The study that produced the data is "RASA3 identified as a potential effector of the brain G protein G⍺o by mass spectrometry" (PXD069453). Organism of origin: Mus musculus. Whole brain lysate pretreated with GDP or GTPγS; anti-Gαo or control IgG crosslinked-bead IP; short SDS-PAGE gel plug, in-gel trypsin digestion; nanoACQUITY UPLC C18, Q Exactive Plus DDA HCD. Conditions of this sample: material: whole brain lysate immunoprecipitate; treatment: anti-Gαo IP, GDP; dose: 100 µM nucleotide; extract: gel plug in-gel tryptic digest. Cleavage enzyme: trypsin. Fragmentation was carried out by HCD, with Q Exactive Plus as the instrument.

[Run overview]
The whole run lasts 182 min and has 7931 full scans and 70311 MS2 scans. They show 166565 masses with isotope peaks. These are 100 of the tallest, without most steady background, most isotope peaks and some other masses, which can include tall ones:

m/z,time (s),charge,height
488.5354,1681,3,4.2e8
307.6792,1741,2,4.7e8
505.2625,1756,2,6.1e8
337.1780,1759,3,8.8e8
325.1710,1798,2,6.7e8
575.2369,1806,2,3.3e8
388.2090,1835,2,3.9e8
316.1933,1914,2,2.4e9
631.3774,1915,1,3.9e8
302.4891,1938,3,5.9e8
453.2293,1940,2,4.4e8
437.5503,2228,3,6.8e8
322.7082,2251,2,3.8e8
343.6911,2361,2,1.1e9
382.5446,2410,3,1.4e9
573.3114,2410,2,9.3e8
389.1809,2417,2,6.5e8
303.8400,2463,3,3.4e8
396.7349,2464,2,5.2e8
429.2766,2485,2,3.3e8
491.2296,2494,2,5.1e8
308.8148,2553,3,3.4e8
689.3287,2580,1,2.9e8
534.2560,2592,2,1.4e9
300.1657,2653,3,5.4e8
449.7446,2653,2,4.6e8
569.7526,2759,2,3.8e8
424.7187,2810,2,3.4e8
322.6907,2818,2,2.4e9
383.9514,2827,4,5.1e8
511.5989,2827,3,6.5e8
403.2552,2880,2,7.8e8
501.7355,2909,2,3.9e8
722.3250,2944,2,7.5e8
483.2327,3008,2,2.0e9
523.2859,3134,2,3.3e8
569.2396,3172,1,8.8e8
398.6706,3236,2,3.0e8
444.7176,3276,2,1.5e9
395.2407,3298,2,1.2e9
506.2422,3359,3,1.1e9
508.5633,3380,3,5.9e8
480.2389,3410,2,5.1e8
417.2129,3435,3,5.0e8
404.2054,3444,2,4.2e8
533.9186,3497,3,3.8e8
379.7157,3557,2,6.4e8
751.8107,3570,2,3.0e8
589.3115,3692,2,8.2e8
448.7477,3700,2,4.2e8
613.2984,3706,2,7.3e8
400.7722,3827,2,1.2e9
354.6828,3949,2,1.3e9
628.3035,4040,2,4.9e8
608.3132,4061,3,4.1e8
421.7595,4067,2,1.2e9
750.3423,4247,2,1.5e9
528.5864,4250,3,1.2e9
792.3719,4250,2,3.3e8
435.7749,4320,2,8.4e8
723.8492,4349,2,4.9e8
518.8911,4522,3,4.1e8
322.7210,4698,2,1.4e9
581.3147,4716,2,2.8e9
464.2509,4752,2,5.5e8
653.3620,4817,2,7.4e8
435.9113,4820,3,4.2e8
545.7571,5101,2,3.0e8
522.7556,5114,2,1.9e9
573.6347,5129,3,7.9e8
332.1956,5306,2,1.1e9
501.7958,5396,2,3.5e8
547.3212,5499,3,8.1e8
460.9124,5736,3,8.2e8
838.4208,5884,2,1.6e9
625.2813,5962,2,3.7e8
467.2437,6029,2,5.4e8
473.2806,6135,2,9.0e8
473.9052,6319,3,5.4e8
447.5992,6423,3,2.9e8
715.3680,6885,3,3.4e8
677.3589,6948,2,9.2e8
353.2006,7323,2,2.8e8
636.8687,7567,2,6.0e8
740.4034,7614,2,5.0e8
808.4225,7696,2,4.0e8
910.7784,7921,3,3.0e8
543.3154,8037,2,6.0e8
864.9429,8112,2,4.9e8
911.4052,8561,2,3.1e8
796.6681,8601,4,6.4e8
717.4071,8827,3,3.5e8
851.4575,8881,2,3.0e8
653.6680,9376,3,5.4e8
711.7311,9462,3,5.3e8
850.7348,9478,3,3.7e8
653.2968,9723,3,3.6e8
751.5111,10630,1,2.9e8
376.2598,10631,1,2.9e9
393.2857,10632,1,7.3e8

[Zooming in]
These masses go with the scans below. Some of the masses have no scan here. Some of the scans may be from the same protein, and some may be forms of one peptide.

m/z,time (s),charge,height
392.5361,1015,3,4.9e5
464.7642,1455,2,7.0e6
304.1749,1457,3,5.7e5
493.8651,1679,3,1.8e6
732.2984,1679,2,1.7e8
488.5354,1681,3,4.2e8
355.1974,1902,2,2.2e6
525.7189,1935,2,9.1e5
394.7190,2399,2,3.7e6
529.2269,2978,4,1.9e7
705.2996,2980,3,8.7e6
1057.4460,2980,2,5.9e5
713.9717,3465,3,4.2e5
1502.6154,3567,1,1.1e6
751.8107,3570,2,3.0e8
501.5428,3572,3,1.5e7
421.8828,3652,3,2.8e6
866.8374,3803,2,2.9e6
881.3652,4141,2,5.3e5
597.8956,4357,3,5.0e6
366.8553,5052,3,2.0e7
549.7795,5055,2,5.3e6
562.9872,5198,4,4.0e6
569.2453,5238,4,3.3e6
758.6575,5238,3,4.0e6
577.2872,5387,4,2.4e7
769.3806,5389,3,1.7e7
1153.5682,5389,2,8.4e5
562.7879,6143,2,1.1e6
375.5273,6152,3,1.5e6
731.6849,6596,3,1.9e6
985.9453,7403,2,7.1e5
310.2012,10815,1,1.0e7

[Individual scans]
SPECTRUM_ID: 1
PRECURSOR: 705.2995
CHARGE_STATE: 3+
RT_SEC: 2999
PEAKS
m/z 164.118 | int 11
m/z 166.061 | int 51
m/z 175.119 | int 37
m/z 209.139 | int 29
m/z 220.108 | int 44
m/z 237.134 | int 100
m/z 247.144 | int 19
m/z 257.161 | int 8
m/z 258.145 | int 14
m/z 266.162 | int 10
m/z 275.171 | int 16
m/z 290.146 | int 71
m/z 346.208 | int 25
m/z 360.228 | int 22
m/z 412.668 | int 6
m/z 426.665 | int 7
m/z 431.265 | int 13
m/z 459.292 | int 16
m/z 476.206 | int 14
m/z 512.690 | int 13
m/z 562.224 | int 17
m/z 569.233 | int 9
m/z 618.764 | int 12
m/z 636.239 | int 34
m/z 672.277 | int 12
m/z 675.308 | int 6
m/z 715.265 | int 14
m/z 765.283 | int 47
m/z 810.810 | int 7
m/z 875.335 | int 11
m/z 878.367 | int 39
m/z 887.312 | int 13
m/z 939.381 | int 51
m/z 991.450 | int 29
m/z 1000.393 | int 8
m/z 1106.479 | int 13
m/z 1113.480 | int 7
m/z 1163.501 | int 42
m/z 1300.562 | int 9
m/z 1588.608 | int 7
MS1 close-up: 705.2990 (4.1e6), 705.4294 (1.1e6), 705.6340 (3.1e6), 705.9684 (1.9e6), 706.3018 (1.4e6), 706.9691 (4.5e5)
Candidates, best first:
1. VHKEC[Carbamidomethyl]C[Carbamidomethyl]HGDLLEC[Carbamidomethyl]ADDR (99%)
Source protein: Albumin (ALB, P02769, Bos taurus), a common contaminant
What each peak is: [(237.134, "b2"), (290.146, "y2"), (939.381, "y15++"), (765.283, "y6"), (1163.501, "y10"), (878.367, "y7"), (175.119, "y1"), (636.239, "y5"), (209.139, "a2"), (991.450, "y8"), (562.224, "b9++"), (476.206, "y4"), (258.145, "int(KE)"), (1106.479, "y9"), (672.277, "y16+++"), (618.764, "b10++"), (875.335, "y14++"), (266.162, "int(HK)"), (1300.562, "y11"), (810.810, "y13++"), (675.308, "b11++")]

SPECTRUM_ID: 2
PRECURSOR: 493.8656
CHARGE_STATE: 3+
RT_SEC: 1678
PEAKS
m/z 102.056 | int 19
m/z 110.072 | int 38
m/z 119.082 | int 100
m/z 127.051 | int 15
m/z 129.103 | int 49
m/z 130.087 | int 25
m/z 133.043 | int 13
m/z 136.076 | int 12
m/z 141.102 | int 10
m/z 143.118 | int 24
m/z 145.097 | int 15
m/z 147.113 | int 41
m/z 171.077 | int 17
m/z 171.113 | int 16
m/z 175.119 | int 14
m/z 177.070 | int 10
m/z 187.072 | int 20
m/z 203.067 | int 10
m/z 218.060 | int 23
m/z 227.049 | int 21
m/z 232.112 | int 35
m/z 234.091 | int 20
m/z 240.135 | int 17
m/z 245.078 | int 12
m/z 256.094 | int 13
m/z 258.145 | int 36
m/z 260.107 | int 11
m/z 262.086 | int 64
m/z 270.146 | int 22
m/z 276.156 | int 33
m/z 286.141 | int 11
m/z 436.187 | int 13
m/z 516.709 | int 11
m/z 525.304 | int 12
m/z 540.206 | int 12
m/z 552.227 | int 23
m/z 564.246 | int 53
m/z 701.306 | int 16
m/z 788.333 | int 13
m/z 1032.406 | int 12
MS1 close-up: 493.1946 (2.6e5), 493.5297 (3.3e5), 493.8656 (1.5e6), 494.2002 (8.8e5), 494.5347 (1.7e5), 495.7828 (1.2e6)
Candidates, best first: unidentified

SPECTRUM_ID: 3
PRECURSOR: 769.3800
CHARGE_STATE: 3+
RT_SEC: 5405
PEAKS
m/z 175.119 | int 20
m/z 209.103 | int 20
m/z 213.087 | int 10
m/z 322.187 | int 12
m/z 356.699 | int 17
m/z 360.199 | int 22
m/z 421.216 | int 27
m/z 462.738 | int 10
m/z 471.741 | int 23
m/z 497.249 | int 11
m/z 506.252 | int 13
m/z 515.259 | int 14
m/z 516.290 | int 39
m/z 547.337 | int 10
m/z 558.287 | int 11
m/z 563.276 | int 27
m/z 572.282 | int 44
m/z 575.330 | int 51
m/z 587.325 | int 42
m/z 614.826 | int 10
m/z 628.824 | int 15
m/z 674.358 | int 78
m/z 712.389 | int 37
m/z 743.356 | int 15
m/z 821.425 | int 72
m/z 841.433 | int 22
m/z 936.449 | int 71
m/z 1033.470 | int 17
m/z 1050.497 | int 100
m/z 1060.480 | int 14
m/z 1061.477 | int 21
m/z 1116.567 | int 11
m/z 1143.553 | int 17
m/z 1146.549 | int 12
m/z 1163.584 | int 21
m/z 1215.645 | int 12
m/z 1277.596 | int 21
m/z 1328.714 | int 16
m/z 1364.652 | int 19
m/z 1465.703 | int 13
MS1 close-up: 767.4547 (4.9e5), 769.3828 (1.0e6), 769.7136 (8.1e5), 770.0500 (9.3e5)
Candidates, best first:
1. RLTGFHETSNINDFSAGVANR (99%)
Source protein: Glutamine synthetase (Glul, P15105)
What each peak is: [(1050.497, "y10"), (674.358, "y7"), (821.425, "y8"), (936.449, "y9"), (575.330, "b5"), (572.282, "b10++"), (587.325, "y6"), (516.290, "y5"), (712.389, "b6"), (421.216, "b7++"), (563.276, "b10-H2O++"), (471.741, "b8++"), (360.199, "y3"), (841.433, "b7"), (1163.584, "y11"), (175.119, "y1"), (1364.652, "y13"), (1033.470, "y10-NH3"), (356.699, "b6++"), (1143.553, "b10"), (743.356, "b13++"), (628.824, "b11++"), (515.259, "b9++"), (506.252, "b9-H2O++"), (1465.703, "y14"), (1146.549, "y11-NH3"), (462.738, "b8-H2O++"), (547.337, "a5")]

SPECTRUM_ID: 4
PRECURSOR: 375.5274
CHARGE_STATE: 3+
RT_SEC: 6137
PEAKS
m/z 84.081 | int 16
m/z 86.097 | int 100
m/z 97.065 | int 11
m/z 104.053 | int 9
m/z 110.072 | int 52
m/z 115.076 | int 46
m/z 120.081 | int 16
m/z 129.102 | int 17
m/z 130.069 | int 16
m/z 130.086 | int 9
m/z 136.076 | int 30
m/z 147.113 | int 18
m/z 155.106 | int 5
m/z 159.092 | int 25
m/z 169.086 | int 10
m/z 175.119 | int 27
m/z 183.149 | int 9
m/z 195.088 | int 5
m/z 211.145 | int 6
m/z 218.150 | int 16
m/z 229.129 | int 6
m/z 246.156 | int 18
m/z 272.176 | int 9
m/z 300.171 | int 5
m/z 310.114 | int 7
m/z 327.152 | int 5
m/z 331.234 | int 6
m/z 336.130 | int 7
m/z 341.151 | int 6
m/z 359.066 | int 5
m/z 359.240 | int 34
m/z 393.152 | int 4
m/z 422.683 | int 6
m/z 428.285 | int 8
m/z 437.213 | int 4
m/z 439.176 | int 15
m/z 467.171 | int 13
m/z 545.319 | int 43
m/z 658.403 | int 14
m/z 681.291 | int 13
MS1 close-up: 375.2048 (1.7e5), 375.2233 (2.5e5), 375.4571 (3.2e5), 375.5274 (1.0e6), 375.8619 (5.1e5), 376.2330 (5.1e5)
Candidates, best first:
1. [Delta:H(2)C(2)]-MGDHLWIAR (80%)
Source protein: Glutamine synthetase (Glul, P15105), if the peptide is right
What each peak is: [(86.097, "imm L/I"), (110.072, "imm H"), (545.319, "y4"), (359.240, "y3"), (175.119, "y1"), (159.092, "imm W"), (246.156, "y2"), (130.069, "a1"), (439.176, "a4"), (658.403, "y5"), (467.171, "b4"), (104.053, "imm M"), (272.176, "int(LW-CO)"), (310.114, "int(GDH)"), (229.129, "y2-NH3"), (300.171, "int(LW)")]

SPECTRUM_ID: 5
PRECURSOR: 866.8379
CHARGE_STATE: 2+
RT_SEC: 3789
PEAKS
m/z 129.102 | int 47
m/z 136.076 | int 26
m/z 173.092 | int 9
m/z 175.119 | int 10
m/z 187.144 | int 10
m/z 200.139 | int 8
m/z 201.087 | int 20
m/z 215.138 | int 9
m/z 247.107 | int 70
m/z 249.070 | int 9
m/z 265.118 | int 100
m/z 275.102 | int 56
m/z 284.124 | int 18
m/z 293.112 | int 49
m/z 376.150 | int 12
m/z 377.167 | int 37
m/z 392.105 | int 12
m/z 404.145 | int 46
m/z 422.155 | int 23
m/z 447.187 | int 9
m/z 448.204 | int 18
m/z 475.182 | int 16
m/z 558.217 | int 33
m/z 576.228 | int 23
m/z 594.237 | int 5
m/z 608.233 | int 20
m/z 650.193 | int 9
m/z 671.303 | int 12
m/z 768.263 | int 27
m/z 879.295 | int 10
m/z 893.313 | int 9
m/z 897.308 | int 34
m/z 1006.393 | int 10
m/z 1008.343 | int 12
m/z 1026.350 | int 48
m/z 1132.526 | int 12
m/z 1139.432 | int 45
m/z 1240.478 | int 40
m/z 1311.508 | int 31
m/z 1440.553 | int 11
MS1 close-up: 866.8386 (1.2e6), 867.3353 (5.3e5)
Candidates, best first:
1. EYEATLEEC[Carbamidomethyl]C[Carbamidomethyl]AKDD (99%)
Source protein: Albumin (ALB, P02769, Bos taurus), a common contaminant
What each peak is: [(265.118, "a2"), (275.102, "b2-H2O"), (293.112, "b2"), (1026.350, "y8"), (404.145, "b3-H2O"), (1139.432, "y9"), (1240.478, "y10"), (377.167, "y3"), (897.308, "y7"), (1311.508, "y11"), (768.263, "y6"), (136.076, "imm Y"), (422.155, "b3"), (576.228, "b5-H2O"), (608.233, "y5"), (201.087, "int(EA)"), (448.204, "y4"), (475.182, "b4-H2O"), (1008.343, "y8-H2O"), (392.105, "int(C[Carbamidomethyl]C[Carbamidomethyl]A)"), (1440.553, "y12"), (879.295, "y7-H2O"), (187.144, "int(TL-CO)"), (173.092, "int(AT)"), (249.070, "y2"), (215.138, "int(TL)"), (200.139, "int(AK)"), (594.237, "b5")]

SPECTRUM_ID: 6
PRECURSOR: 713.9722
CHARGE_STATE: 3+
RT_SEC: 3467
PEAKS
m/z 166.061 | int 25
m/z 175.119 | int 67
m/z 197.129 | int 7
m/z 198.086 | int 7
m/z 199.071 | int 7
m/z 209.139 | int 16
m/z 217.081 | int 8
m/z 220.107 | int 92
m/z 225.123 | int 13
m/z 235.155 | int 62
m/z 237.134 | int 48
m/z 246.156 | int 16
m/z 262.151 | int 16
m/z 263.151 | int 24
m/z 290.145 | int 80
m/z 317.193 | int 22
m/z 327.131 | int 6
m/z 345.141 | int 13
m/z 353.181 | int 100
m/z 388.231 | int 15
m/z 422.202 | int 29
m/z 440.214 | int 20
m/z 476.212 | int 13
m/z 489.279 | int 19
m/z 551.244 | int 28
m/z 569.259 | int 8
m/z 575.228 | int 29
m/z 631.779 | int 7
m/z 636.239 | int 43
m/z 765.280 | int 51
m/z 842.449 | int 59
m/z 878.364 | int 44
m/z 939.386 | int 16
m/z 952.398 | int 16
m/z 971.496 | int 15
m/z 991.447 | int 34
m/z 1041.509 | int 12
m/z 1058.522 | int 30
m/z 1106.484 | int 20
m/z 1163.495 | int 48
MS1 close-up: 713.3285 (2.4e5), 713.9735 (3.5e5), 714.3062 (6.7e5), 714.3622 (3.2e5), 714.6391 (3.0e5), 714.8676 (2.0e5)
Candidates, best first:
1. [Delta:H(2)C(2)]-VHKEC[Carbamidomethyl]C[Carbamidomethyl]HGDLLEC[Carbamidomethyl]ADDR (35%)
Source protein: Albumin (ALB, P02769, Bos taurus), a common contaminant, if the peptide is right
What each peak is: [(290.145, "y2"), (175.119, "y1"), (235.155, "a2"), (765.280, "y6"), (1163.495, "y10"), (878.364, "y7"), (636.239, "y5"), (991.447, "y8"), (575.228, "b9++"), (263.151, "b2"), (1106.484, "y9"), (939.386, "y15++"), (476.212, "y4"), (631.779, "b10++")]

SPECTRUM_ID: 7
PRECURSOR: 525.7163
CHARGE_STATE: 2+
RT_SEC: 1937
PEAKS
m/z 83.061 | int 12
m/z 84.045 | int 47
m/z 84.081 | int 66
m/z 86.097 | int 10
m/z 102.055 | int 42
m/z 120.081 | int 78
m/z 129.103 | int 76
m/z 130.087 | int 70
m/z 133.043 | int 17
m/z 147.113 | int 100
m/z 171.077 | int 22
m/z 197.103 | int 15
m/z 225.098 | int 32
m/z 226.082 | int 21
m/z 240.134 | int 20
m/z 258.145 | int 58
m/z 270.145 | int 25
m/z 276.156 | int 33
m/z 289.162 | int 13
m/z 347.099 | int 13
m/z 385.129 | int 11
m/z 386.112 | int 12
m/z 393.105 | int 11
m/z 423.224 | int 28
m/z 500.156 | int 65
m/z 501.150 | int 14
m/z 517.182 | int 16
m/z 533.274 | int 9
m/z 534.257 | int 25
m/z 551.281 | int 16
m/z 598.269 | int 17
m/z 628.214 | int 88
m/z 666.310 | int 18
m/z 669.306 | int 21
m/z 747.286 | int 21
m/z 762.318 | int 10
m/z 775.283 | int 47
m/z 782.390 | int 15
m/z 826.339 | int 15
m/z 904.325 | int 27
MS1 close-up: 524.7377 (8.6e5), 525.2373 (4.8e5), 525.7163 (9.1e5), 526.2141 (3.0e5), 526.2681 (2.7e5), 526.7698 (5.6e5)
Candidates, best first: unidentified

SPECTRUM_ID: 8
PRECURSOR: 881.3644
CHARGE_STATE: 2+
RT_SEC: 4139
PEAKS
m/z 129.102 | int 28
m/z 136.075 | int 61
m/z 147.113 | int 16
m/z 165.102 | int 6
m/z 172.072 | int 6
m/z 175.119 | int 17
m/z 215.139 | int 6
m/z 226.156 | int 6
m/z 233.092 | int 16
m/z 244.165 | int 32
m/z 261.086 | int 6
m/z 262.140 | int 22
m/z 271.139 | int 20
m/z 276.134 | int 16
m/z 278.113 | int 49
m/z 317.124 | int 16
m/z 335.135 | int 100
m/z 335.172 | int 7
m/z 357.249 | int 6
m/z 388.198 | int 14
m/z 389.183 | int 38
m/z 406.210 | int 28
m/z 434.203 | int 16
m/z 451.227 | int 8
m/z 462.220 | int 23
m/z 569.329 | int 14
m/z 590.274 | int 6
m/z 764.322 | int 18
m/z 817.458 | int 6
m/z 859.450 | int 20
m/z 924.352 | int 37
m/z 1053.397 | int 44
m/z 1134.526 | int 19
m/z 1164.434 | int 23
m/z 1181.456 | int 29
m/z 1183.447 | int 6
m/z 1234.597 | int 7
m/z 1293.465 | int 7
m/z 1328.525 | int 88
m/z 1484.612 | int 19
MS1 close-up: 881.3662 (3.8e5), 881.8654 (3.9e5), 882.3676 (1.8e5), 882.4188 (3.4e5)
Candidates, best first:
1. YNGVFQEC[Carbamidomethyl]C[Propionamide]QAEDK (90%)
Source protein: Albumin (ALB, P02769, Bos taurus), a common contaminant
What each peak is: [(335.135, "b3"), (1328.525, "y10"), (136.075, "imm Y"), (278.113, "b2"), (1053.397, "y8"), (924.352, "y7"), (1181.456, "y9"), (406.210, "a4"), (129.102, "y1-H2O"), (462.220, "y4"), (1164.434, "y9-NH3"), (262.140, "y2"), (271.139, "int(NGV)"), (1484.612, "y12"), (764.322, "y6"), (434.203, "b4"), (317.124, "b3-H2O"), (147.113, "y1"), (276.134, "int(FQ)"), (172.072, "int(NG)"), (590.274, "y5"), (261.086, "b2-NH3")]

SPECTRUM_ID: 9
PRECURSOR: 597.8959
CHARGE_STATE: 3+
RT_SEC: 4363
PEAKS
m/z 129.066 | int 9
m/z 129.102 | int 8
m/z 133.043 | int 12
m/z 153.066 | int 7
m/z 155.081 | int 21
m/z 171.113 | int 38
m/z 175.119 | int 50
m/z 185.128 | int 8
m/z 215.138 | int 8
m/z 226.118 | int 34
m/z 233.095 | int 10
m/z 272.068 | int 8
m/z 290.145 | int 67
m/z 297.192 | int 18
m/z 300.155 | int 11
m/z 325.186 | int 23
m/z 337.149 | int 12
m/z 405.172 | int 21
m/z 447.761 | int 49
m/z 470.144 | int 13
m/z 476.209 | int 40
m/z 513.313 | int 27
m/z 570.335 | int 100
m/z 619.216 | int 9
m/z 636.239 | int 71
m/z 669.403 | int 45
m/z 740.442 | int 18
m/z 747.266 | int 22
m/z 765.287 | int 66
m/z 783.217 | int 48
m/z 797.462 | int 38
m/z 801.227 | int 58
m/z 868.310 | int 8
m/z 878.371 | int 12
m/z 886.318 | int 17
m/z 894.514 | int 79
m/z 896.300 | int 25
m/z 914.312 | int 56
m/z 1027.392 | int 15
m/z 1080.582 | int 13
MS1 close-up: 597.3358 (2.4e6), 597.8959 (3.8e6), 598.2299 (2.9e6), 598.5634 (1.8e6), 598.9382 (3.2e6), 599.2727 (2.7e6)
Compared with scan 1, the neutral mass is about 322.21 Da lighter. Shared peaks include that scan's y1, y2, y4, y5, y6 and y7.
Candidates, best first:
1. [Acetyl]-EC[Carbamidomethyl]C[Carbamidomethyl]HGDLLEC[Carbamidomethyl]ADDR (70%)
Source protein: Albumin (ALB, P02769, Bos taurus), a common contaminant, if the peptide is right
What each peak is: [(636.239, "y5"), (290.145, "y2"), (765.287, "y6"), (801.227, "b6"), (914.312, "b7"), (175.119, "y1"), (783.217, "b6-H2O"), (476.209, "y4"), (896.300, "b7-H2O"), (747.266, "y6-H2O"), (405.172, "y3"), (886.318, "a7"), (1027.392, "b8"), (470.144, "int(C[Carbamidomethyl]HGD)"), (133.043, "imm C(cam)"), (878.371, "y7"), (619.216, "y5-NH3")]

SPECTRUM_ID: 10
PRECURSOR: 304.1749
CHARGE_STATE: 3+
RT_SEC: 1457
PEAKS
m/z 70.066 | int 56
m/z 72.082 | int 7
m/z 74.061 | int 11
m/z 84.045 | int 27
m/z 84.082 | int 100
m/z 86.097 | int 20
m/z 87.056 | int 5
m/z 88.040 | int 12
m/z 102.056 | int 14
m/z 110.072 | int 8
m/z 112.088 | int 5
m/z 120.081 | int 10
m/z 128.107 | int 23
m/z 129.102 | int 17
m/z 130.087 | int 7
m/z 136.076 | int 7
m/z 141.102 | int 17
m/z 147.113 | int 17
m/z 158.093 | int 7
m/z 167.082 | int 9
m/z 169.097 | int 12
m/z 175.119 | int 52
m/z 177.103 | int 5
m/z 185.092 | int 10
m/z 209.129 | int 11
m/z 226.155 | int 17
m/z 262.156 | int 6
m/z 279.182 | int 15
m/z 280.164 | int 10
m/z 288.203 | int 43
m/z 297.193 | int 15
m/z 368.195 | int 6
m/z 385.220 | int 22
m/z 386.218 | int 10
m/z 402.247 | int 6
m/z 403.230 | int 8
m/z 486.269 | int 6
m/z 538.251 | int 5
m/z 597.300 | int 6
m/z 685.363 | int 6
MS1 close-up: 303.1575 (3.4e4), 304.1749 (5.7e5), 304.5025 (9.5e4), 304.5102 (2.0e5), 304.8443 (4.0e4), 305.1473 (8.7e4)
Candidates, best first:
1. KPAE[Dehydrated]TNLR (65%)
2. KPAET[Dehydrated]NLR (25%)
Localization is not certain.
Source protein: Glutamine synthetase (Glul, P15105)
What each peak is for the leading candidate: [(84.082, "imm K-NH3"), (70.066, "imm P"), (175.119, "y1"), (288.203, "y2"), (385.220, "y3-NH3"), (86.097, "imm L/I"), (141.102, "int(PA-CO)"), (226.155, "b2"), (279.182, "b3-H2O"), (297.193, "b3"), (169.097, "int(PA)"), (209.129, "b2-NH3"), (74.061, "imm T"), (280.164, "b3-NH3"), (158.093, "y1-NH3"), (597.300, "y5-NH3"), (486.269, "y4-NH3"), (685.363, "y6"), (402.247, "y3"), (112.088, "imm R-NH3"), (87.056, "imm N")]

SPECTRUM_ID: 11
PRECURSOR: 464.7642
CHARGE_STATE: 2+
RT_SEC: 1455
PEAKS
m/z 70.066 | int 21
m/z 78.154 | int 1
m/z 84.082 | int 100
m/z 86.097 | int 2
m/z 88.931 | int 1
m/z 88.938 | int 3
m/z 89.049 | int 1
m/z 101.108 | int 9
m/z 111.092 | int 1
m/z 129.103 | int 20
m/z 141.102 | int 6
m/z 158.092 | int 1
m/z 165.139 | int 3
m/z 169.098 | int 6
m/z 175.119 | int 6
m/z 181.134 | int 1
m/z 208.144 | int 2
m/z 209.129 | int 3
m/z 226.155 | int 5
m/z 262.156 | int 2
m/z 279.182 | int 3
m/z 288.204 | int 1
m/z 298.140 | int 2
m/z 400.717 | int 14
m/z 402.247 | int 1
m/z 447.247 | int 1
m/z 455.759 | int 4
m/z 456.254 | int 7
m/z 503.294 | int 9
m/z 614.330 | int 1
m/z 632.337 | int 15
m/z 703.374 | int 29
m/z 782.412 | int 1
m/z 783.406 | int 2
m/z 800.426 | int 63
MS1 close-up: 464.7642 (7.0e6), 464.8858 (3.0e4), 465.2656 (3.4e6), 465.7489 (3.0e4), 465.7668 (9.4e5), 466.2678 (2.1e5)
Candidates, best first:
1. KPAETNLR (99%)
Source protein: Glutamine synthetase (Glul, P15105)
What each peak is: [(84.082, "imm K-NH3"), (800.426, "y7"), (703.374, "y6"), (70.066, "imm P"), (632.337, "y5"), (400.717, "y7++"), (503.294, "y4"), (101.108, "a1"), (456.254, "parent-NH3++"), (175.119, "y1"), (169.098, "int(PA)"), (141.102, "int(PA-CO)"), (226.155, "b2"), (455.759, "parent-H2O++"), (279.182, "b3-H2O"), (209.129, "b2-NH3"), (298.140, "int(PAE)"), (86.097, "imm L/I"), (783.406, "y7-NH3"), (208.144, "b2-H2O"), (402.247, "y3"), (158.092, "y1-NH3"), (782.412, "y7-H2O"), (288.204, "y2"), (614.330, "y5-H2O")]

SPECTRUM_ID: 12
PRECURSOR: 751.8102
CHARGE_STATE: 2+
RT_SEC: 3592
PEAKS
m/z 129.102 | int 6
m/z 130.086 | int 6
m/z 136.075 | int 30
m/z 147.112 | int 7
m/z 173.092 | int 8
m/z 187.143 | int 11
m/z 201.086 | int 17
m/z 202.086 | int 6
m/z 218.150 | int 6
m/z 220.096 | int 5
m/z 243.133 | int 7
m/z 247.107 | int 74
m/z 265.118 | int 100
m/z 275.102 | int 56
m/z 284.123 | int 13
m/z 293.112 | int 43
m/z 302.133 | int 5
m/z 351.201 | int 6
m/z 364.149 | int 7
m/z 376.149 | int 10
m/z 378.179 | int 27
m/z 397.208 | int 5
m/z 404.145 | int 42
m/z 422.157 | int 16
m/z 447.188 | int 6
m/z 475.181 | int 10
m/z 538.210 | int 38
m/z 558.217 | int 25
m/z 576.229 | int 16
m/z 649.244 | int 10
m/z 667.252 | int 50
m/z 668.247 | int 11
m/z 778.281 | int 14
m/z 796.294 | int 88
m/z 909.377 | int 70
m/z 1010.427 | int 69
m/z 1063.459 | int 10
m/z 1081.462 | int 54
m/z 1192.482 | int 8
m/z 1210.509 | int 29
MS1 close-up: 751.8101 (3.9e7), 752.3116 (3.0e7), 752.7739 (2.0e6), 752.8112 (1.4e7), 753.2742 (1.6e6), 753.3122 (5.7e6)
Relative to scan 5, this peptide measures about 230.06 Da lighter. Recurring here: scan 5's b2 and b3. Shifted by that mass: that scan's y3 to 147.112 (y1 here), y4 to 218.150 (y2 here), y5 to 378.179 (y3 here), y6 to 538.210 (y4 here), y7 to 667.252 (y5 here).
Candidates, best first:
1. EYEATLEEC[Carbamidomethyl]C[Carbamidomethyl]AK (99%)
Source protein: Albumin (ALB, P02769, Bos taurus), a common contaminant
What each peak is: [(265.118, "a2"), (796.294, "y6"), (909.377, "y7"), (1010.427, "y8"), (275.102, "b2-H2O"), (1081.462, "y9"), (667.252, "y5"), (293.112, "b2"), (404.145, "b3-H2O"), (538.210, "y4"), (136.075, "imm Y"), (1210.509, "y10"), (378.179, "y3"), (201.086, "int(EA)"), (576.229, "b5-H2O"), (422.157, "b3"), (778.281, "y6-H2O"), (284.123, "int(EAT-H2O)"), (475.181, "b4-H2O"), (649.244, "y5-H2O"), (1063.459, "y9-H2O"), (173.092, "int(AT)"), (1192.482, "y10-H2O"), (243.133, "int(LE)"), (364.149, "int(YEA)"), (147.112, "y1"), (129.102, "y1-H2O"), (218.150, "y2"), (130.086, "y1-NH3"), (302.133, "int(EAT)")]

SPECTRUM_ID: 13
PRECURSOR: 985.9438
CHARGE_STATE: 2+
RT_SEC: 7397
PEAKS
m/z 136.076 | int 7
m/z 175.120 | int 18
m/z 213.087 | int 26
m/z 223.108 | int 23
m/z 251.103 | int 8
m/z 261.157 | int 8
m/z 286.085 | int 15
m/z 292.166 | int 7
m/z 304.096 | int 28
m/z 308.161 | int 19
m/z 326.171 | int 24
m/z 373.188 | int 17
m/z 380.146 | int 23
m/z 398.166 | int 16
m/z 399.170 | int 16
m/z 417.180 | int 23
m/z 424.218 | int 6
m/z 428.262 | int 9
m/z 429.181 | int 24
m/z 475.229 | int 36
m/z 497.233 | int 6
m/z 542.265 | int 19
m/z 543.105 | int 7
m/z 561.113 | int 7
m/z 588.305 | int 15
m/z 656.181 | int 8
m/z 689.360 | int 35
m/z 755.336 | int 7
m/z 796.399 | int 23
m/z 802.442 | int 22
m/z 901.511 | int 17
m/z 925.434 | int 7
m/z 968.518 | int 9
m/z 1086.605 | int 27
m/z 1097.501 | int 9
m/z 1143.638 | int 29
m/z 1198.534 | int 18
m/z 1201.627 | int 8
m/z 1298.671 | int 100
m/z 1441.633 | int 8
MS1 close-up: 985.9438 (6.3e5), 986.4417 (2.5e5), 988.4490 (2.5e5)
Candidates, best first:
1. [Acetyl]-TC[Carbamidomethyl]LLNETGDEPFQYKN (85%)
Source protein: Glutamine synthetase (Glul, P15105)
What each peak is: [(304.096, "b2"), (417.180, "b3"), (796.399, "y6"), (1198.534, "y10"), (373.188, "int(PFQ)"), (399.170, "b3-H2O"), (286.085, "b2-H2O"), (1097.501, "y9"), (1441.633, "y12"), (261.157, "y2"), (136.076, "imm Y"), (925.434, "y7"), (755.336, "b6-H2O"), (424.218, "y3")]

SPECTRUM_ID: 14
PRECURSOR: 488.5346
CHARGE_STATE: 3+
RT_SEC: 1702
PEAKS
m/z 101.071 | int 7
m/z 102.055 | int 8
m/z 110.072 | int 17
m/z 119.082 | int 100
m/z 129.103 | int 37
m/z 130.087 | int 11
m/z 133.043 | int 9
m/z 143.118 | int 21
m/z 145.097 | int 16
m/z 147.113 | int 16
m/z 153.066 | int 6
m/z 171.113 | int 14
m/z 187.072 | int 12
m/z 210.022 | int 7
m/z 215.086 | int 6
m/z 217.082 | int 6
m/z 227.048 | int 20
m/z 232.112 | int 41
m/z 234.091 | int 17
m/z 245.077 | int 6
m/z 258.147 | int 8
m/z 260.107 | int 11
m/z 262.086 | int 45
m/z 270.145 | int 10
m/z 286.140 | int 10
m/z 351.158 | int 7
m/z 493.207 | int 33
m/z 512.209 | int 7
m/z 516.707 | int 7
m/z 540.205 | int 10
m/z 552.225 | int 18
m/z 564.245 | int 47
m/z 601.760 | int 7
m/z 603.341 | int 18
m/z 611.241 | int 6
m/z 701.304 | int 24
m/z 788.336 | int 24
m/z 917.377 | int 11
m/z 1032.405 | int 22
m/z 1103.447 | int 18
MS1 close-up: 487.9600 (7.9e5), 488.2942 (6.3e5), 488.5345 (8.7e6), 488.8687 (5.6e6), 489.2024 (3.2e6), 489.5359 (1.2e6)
Candidates, best first:
1. TC[Carbamidomethyl]VADESHAGC[Carbamidomethyl]EK (99%)
Source protein: Albumin (ALB, P02769, Bos taurus), a common contaminant
What each peak is: [(564.245, "y5"), (262.086, "b2"), (232.112, "int(C[Carbamidomethyl]V-CO)"), (129.103, "y1-H2O"), (493.207, "y4"), (788.336, "y7"), (701.304, "y6"), (1032.405, "y9"), (143.118, "int(VA-CO)"), (1103.447, "y10"), (552.225, "y10++"), (110.072, "imm H"), (234.091, "a2"), (147.113, "y1"), (171.113, "int(VA)"), (187.072, "int(AD)"), (130.087, "y1-NH3"), (260.107, "int(C[Carbamidomethyl]V)"), (917.377, "y8"), (286.140, "int(VAD)"), (133.043, "imm C(cam)"), (102.055, "imm E"), (258.147, "y2-H2O"), (601.760, "y11++"), (516.707, "y9++"), (351.158, "y6++"), (245.077, "int(DE)"), (217.082, "int(ES)")]

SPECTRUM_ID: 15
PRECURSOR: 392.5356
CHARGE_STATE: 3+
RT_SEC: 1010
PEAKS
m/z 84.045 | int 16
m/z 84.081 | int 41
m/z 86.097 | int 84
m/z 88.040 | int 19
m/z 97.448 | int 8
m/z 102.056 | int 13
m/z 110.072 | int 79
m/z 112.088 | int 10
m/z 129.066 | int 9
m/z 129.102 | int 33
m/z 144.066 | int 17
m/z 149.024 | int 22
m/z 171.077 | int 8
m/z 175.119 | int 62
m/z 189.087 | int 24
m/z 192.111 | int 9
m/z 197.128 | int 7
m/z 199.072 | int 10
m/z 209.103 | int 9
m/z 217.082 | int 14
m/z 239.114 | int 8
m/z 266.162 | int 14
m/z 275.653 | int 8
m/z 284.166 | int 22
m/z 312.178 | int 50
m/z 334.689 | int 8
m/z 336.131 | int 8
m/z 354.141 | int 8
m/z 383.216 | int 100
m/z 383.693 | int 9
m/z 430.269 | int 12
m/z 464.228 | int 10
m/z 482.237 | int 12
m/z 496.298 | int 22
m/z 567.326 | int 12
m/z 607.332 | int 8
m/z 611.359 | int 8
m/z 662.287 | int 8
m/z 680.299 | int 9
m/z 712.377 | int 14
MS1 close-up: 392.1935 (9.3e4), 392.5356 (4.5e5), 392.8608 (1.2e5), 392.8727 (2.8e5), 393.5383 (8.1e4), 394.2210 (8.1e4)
Candidates, best first: no peptide assigned

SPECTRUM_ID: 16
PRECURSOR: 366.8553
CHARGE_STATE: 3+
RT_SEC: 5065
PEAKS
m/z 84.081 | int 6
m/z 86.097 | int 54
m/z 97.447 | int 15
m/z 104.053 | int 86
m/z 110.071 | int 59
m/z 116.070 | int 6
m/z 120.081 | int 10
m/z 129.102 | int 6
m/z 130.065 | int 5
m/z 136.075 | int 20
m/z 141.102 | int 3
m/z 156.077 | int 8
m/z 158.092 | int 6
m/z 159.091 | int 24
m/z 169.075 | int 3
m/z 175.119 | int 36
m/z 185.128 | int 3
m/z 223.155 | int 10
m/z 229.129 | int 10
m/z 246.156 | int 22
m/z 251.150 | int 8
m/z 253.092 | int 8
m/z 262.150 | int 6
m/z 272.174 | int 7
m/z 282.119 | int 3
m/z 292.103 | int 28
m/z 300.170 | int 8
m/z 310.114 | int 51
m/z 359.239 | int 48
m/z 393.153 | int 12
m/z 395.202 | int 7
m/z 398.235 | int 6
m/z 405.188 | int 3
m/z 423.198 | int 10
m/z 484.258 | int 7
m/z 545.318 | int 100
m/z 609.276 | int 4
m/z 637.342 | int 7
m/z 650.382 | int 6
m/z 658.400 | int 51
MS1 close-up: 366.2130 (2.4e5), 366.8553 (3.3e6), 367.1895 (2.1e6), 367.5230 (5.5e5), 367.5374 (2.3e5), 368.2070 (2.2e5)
Candidates, best first:
1. MGDHLWIAR (99%)
Source protein: Glutamine synthetase (Glul, P15105)
What each peak is: [(545.318, "y4"), (104.053, "imm M"), (110.071, "imm H"), (86.097, "imm L/I"), (310.114, "int(GDH)"), (658.400, "y5"), (359.239, "y3"), (175.119, "y1"), (159.091, "imm W"), (246.156, "y2"), (223.155, "int(HL-CO)"), (229.129, "y2-NH3"), (423.198, "int(GDHL)"), (251.150, "int(HL)"), (253.092, "int(DH)"), (300.170, "int(LW)"), (272.174, "int(LW-CO)"), (484.258, "y8++"), (158.092, "y1-NH3"), (398.235, "y6++"), (185.128, "int(IA)")]

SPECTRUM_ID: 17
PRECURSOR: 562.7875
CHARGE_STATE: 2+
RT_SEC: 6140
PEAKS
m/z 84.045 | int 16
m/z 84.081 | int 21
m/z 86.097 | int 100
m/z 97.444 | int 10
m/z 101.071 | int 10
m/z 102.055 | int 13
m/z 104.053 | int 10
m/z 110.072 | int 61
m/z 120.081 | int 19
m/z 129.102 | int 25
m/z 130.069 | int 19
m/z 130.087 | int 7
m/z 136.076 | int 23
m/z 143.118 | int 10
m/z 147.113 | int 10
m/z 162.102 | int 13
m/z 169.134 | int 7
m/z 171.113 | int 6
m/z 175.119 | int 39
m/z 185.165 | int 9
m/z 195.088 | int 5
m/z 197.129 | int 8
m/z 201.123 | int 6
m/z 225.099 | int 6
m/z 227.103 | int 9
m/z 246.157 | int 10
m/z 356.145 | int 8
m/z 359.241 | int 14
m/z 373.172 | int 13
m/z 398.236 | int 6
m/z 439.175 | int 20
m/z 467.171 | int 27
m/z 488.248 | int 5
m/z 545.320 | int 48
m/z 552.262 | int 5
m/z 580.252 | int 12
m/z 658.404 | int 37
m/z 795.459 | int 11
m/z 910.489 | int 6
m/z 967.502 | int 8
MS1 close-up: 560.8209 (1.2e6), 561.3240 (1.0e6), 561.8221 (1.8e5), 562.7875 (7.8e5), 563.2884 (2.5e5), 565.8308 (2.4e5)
Relative to scan 16, this peptide measures about 26.02 Da heavier. The peaks in common include scan 16's y1, y2, y3, y4, y5 and y6++.
Candidates, best first:
1. [Delta:H(2)C(2)]-MGDHLWIAR (90%)
Source protein: Glutamine synthetase (Glul, P15105)
What each peak is: [(86.097, "imm L/I"), (110.072, "imm H"), (545.320, "y4"), (175.119, "y1"), (658.404, "y5"), (467.171, "b4"), (439.175, "a4"), (130.069, "a1"), (359.241, "y3"), (580.252, "b5"), (795.459, "y6"), (104.053, "imm M"), (246.157, "y2"), (967.502, "y8"), (398.236, "y6++"), (910.489, "y7"), (552.262, "a5")]

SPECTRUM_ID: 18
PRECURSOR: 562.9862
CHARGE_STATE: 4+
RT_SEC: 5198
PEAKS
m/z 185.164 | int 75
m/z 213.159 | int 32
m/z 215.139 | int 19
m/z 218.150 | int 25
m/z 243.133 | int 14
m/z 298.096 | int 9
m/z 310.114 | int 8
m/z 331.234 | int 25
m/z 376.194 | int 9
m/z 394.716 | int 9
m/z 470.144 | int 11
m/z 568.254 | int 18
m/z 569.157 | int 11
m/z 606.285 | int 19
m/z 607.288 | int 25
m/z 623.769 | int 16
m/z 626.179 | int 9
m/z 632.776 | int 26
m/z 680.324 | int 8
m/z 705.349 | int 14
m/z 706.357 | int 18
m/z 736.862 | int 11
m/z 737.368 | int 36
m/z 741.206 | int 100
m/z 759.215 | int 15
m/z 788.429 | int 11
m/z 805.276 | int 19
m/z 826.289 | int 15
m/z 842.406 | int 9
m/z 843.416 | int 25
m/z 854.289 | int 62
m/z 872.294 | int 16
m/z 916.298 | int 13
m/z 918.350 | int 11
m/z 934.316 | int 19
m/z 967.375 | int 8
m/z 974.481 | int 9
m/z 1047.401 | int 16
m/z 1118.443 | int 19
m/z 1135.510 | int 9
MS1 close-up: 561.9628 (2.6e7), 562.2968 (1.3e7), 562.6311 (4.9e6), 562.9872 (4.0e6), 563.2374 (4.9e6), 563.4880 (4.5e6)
Candidates, best first: unknown

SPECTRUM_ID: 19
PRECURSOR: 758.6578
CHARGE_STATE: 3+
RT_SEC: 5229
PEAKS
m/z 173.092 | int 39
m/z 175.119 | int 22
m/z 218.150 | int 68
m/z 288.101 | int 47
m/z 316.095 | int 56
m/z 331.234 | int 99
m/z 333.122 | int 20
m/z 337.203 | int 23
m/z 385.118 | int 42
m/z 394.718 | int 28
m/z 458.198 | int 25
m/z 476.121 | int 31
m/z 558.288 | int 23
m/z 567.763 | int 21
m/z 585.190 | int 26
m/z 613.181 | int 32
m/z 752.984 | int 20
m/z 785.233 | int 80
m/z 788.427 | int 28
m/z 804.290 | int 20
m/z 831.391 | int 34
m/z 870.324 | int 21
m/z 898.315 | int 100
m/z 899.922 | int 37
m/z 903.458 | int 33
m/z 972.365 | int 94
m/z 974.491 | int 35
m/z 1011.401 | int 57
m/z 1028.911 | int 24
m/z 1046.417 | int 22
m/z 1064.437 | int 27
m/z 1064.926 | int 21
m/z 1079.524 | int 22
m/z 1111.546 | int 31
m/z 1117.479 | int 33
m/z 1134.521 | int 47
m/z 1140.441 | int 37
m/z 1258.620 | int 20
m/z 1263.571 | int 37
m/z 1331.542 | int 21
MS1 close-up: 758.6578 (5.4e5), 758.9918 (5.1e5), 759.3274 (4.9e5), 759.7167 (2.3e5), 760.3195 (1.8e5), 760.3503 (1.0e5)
Candidates, best first:
1. [Delta:H(2)C(2)]-EC[Carbamidomethyl]C[Carbamidomethyl]HGDLLEC[Carbamidomethyl]ADDRADLAK (90%)
Source protein: Albumin (ALB, P02769, Bos taurus), a common contaminant
What each peak is: [(898.315, "b7"), (331.234, "y3"), (972.365, "b16++"), (785.233, "b6"), (218.150, "y2"), (1011.401, "b8"), (316.095, "b2"), (1134.521, "y10"), (288.101, "a2"), (899.922, "y16++"), (1140.441, "b9"), (1263.571, "y11"), (974.491, "y9"), (831.391, "y15++"), (1117.479, "y10-NH3"), (903.458, "y8"), (613.181, "b4"), (476.121, "b3"), (788.427, "y7"), (394.718, "y7++"), (1064.437, "b18++"), (585.190, "a4"), (458.198, "int(ADDR)"), (1028.911, "b17++"), (337.203, "y6++"), (567.763, "y10++"), (870.324, "b14-H2O++"), (752.984, "parent-NH3+++")]

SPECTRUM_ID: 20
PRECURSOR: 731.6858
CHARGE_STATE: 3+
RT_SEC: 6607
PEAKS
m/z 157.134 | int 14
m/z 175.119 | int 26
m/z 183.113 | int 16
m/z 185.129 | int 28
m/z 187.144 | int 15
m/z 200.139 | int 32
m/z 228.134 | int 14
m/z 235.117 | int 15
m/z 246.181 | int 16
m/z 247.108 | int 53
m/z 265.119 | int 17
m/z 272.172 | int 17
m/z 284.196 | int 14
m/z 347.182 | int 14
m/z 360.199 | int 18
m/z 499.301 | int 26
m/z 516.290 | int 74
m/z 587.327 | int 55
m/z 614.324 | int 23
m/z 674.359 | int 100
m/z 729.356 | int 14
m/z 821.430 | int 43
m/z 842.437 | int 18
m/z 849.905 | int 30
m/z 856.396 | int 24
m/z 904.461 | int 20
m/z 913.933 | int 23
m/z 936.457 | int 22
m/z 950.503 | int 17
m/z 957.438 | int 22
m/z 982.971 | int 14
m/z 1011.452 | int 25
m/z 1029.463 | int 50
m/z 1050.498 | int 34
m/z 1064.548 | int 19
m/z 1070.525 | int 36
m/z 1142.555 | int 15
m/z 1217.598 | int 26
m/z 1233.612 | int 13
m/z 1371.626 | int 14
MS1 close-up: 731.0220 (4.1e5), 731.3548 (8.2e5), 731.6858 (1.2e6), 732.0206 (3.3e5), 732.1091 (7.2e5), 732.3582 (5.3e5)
Candidates, best first:
1. [Carbamyl]-LTGFHETSNINDFSAGVANR (30%)
Source protein: Glutamine synthetase (Glul, P15105), if the peptide is right
What each peak is: [(674.359, "y7"), (516.290, "y5"), (587.327, "y6"), (821.430, "y8"), (1050.498, "y10"), (175.119, "y1"), (936.457, "y9"), (360.199, "y3"), (228.134, "int(AGV)")]

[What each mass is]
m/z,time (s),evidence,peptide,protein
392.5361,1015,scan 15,not assigned,-
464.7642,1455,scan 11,KPAETNLR,Glul
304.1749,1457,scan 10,KPAE[Dehydrated]TNLR (site uncertain),Glul
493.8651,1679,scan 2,not assigned,-
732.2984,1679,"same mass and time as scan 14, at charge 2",TC[Carbamidomethyl]VADESHAGC[Carbamidomethyl]EK,"ALB of Bos taurus, a contaminant"
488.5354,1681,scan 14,TC[Carbamidomethyl]VADESHAGC[Carbamidomethyl]EK,"ALB of Bos taurus, a contaminant"
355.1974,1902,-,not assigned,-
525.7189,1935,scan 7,not assigned,-
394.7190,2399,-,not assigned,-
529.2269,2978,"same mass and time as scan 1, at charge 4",VHKEC[Carbamidomethyl]C[Carbamidomethyl]HGDLLEC[Carbamidomethyl]ADDR,"ALB of Bos taurus, a contaminant"
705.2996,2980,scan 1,VHKEC[Carbamidomethyl]C[Carbamidomethyl]HGDLLEC[Carbamidomethyl]ADDR,"ALB of Bos taurus, a contaminant"
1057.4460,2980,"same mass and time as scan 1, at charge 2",VHKEC[Carbamidomethyl]C[Carbamidomethyl]HGDLLEC[Carbamidomethyl]ADDR,"ALB of Bos taurus, a contaminant"
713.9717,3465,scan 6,[Delta:H(2)C(2)]-VHKEC[Carbamidomethyl]C[Carbamidomethyl]HGDLLEC[Carbamidomethyl]ADDR (only a guess),"ALB of Bos taurus, a contaminant, if the peptide is right"
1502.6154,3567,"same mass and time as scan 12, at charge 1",EYEATLEEC[Carbamidomethyl]C[Carbamidomethyl]AK,"ALB of Bos taurus, a contaminant"
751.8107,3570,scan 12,EYEATLEEC[Carbamidomethyl]C[Carbamidomethyl]AK,"ALB of Bos taurus, a contaminant"
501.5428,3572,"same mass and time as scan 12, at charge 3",EYEATLEEC[Carbamidomethyl]C[Carbamidomethyl]AK,"ALB of Bos taurus, a contaminant"
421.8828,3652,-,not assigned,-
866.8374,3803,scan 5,EYEATLEEC[Carbamidomethyl]C[Carbamidomethyl]AKDD,"ALB of Bos taurus, a contaminant"
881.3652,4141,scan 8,YNGVFQEC[Carbamidomethyl]C[Propionamide]QAEDK,"ALB of Bos taurus, a contaminant"
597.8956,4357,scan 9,[Acetyl]-EC[Carbamidomethyl]C[Carbamidomethyl]HGDLLEC[Carbamidomethyl]ADDR (uncertain),"ALB of Bos taurus, a contaminant, if the peptide is right"
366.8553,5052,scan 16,MGDHLWIAR,Glul
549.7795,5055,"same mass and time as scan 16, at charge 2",MGDHLWIAR,Glul
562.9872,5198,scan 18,not assigned,-
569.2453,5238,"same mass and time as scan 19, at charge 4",[Delta:H(2)C(2)]-EC[Carbamidomethyl]C[Carbamidomethyl]HGDLLEC[Carbamidomethyl]ADDRADLAK,"ALB of Bos taurus, a contaminant"
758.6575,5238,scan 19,[Delta:H(2)C(2)]-EC[Carbamidomethyl]C[Carbamidomethyl]HGDLLEC[Carbamidomethyl]ADDRADLAK,"ALB of Bos taurus, a contaminant"
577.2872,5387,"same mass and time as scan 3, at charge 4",RLTGFHETSNINDFSAGVANR,Glul
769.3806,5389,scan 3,RLTGFHETSNINDFSAGVANR,Glul
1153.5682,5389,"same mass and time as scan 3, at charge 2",RLTGFHETSNINDFSAGVANR,Glul
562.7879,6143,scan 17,[Delta:H(2)C(2)]-MGDHLWIAR,Glul
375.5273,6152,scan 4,[Delta:H(2)C(2)]-MGDHLWIAR (uncertain),"Glul, if the peptide is right"
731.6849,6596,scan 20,[Carbamyl]-LTGFHETSNINDFSAGVANR (only a guess),"Glul, if the peptide is right"
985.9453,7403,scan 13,[Acetyl]-TC[Carbamidomethyl]LLNETGDEPFQYKN,Glul
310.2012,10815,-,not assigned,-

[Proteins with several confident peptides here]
- Scans 1, 5, 8, 12, 14 and 19: 6 peptides of Albumin (ALB, P02769, Bos taurus), a common contaminant. These scans cover residues 76-88, 184-197, 264-285 and 375-388 of its 607 residues. Scans 6 and 9 may belong here too.
- Scans 3, 10, 11, 13, 16 and 17: 4 peptides of Glutamine synthetase (Glul, P15105). These scans cover residues 107-114, 214-222, 299-319 and 358-373 of its 373 residues. Scans 4 and 20 may belong here too.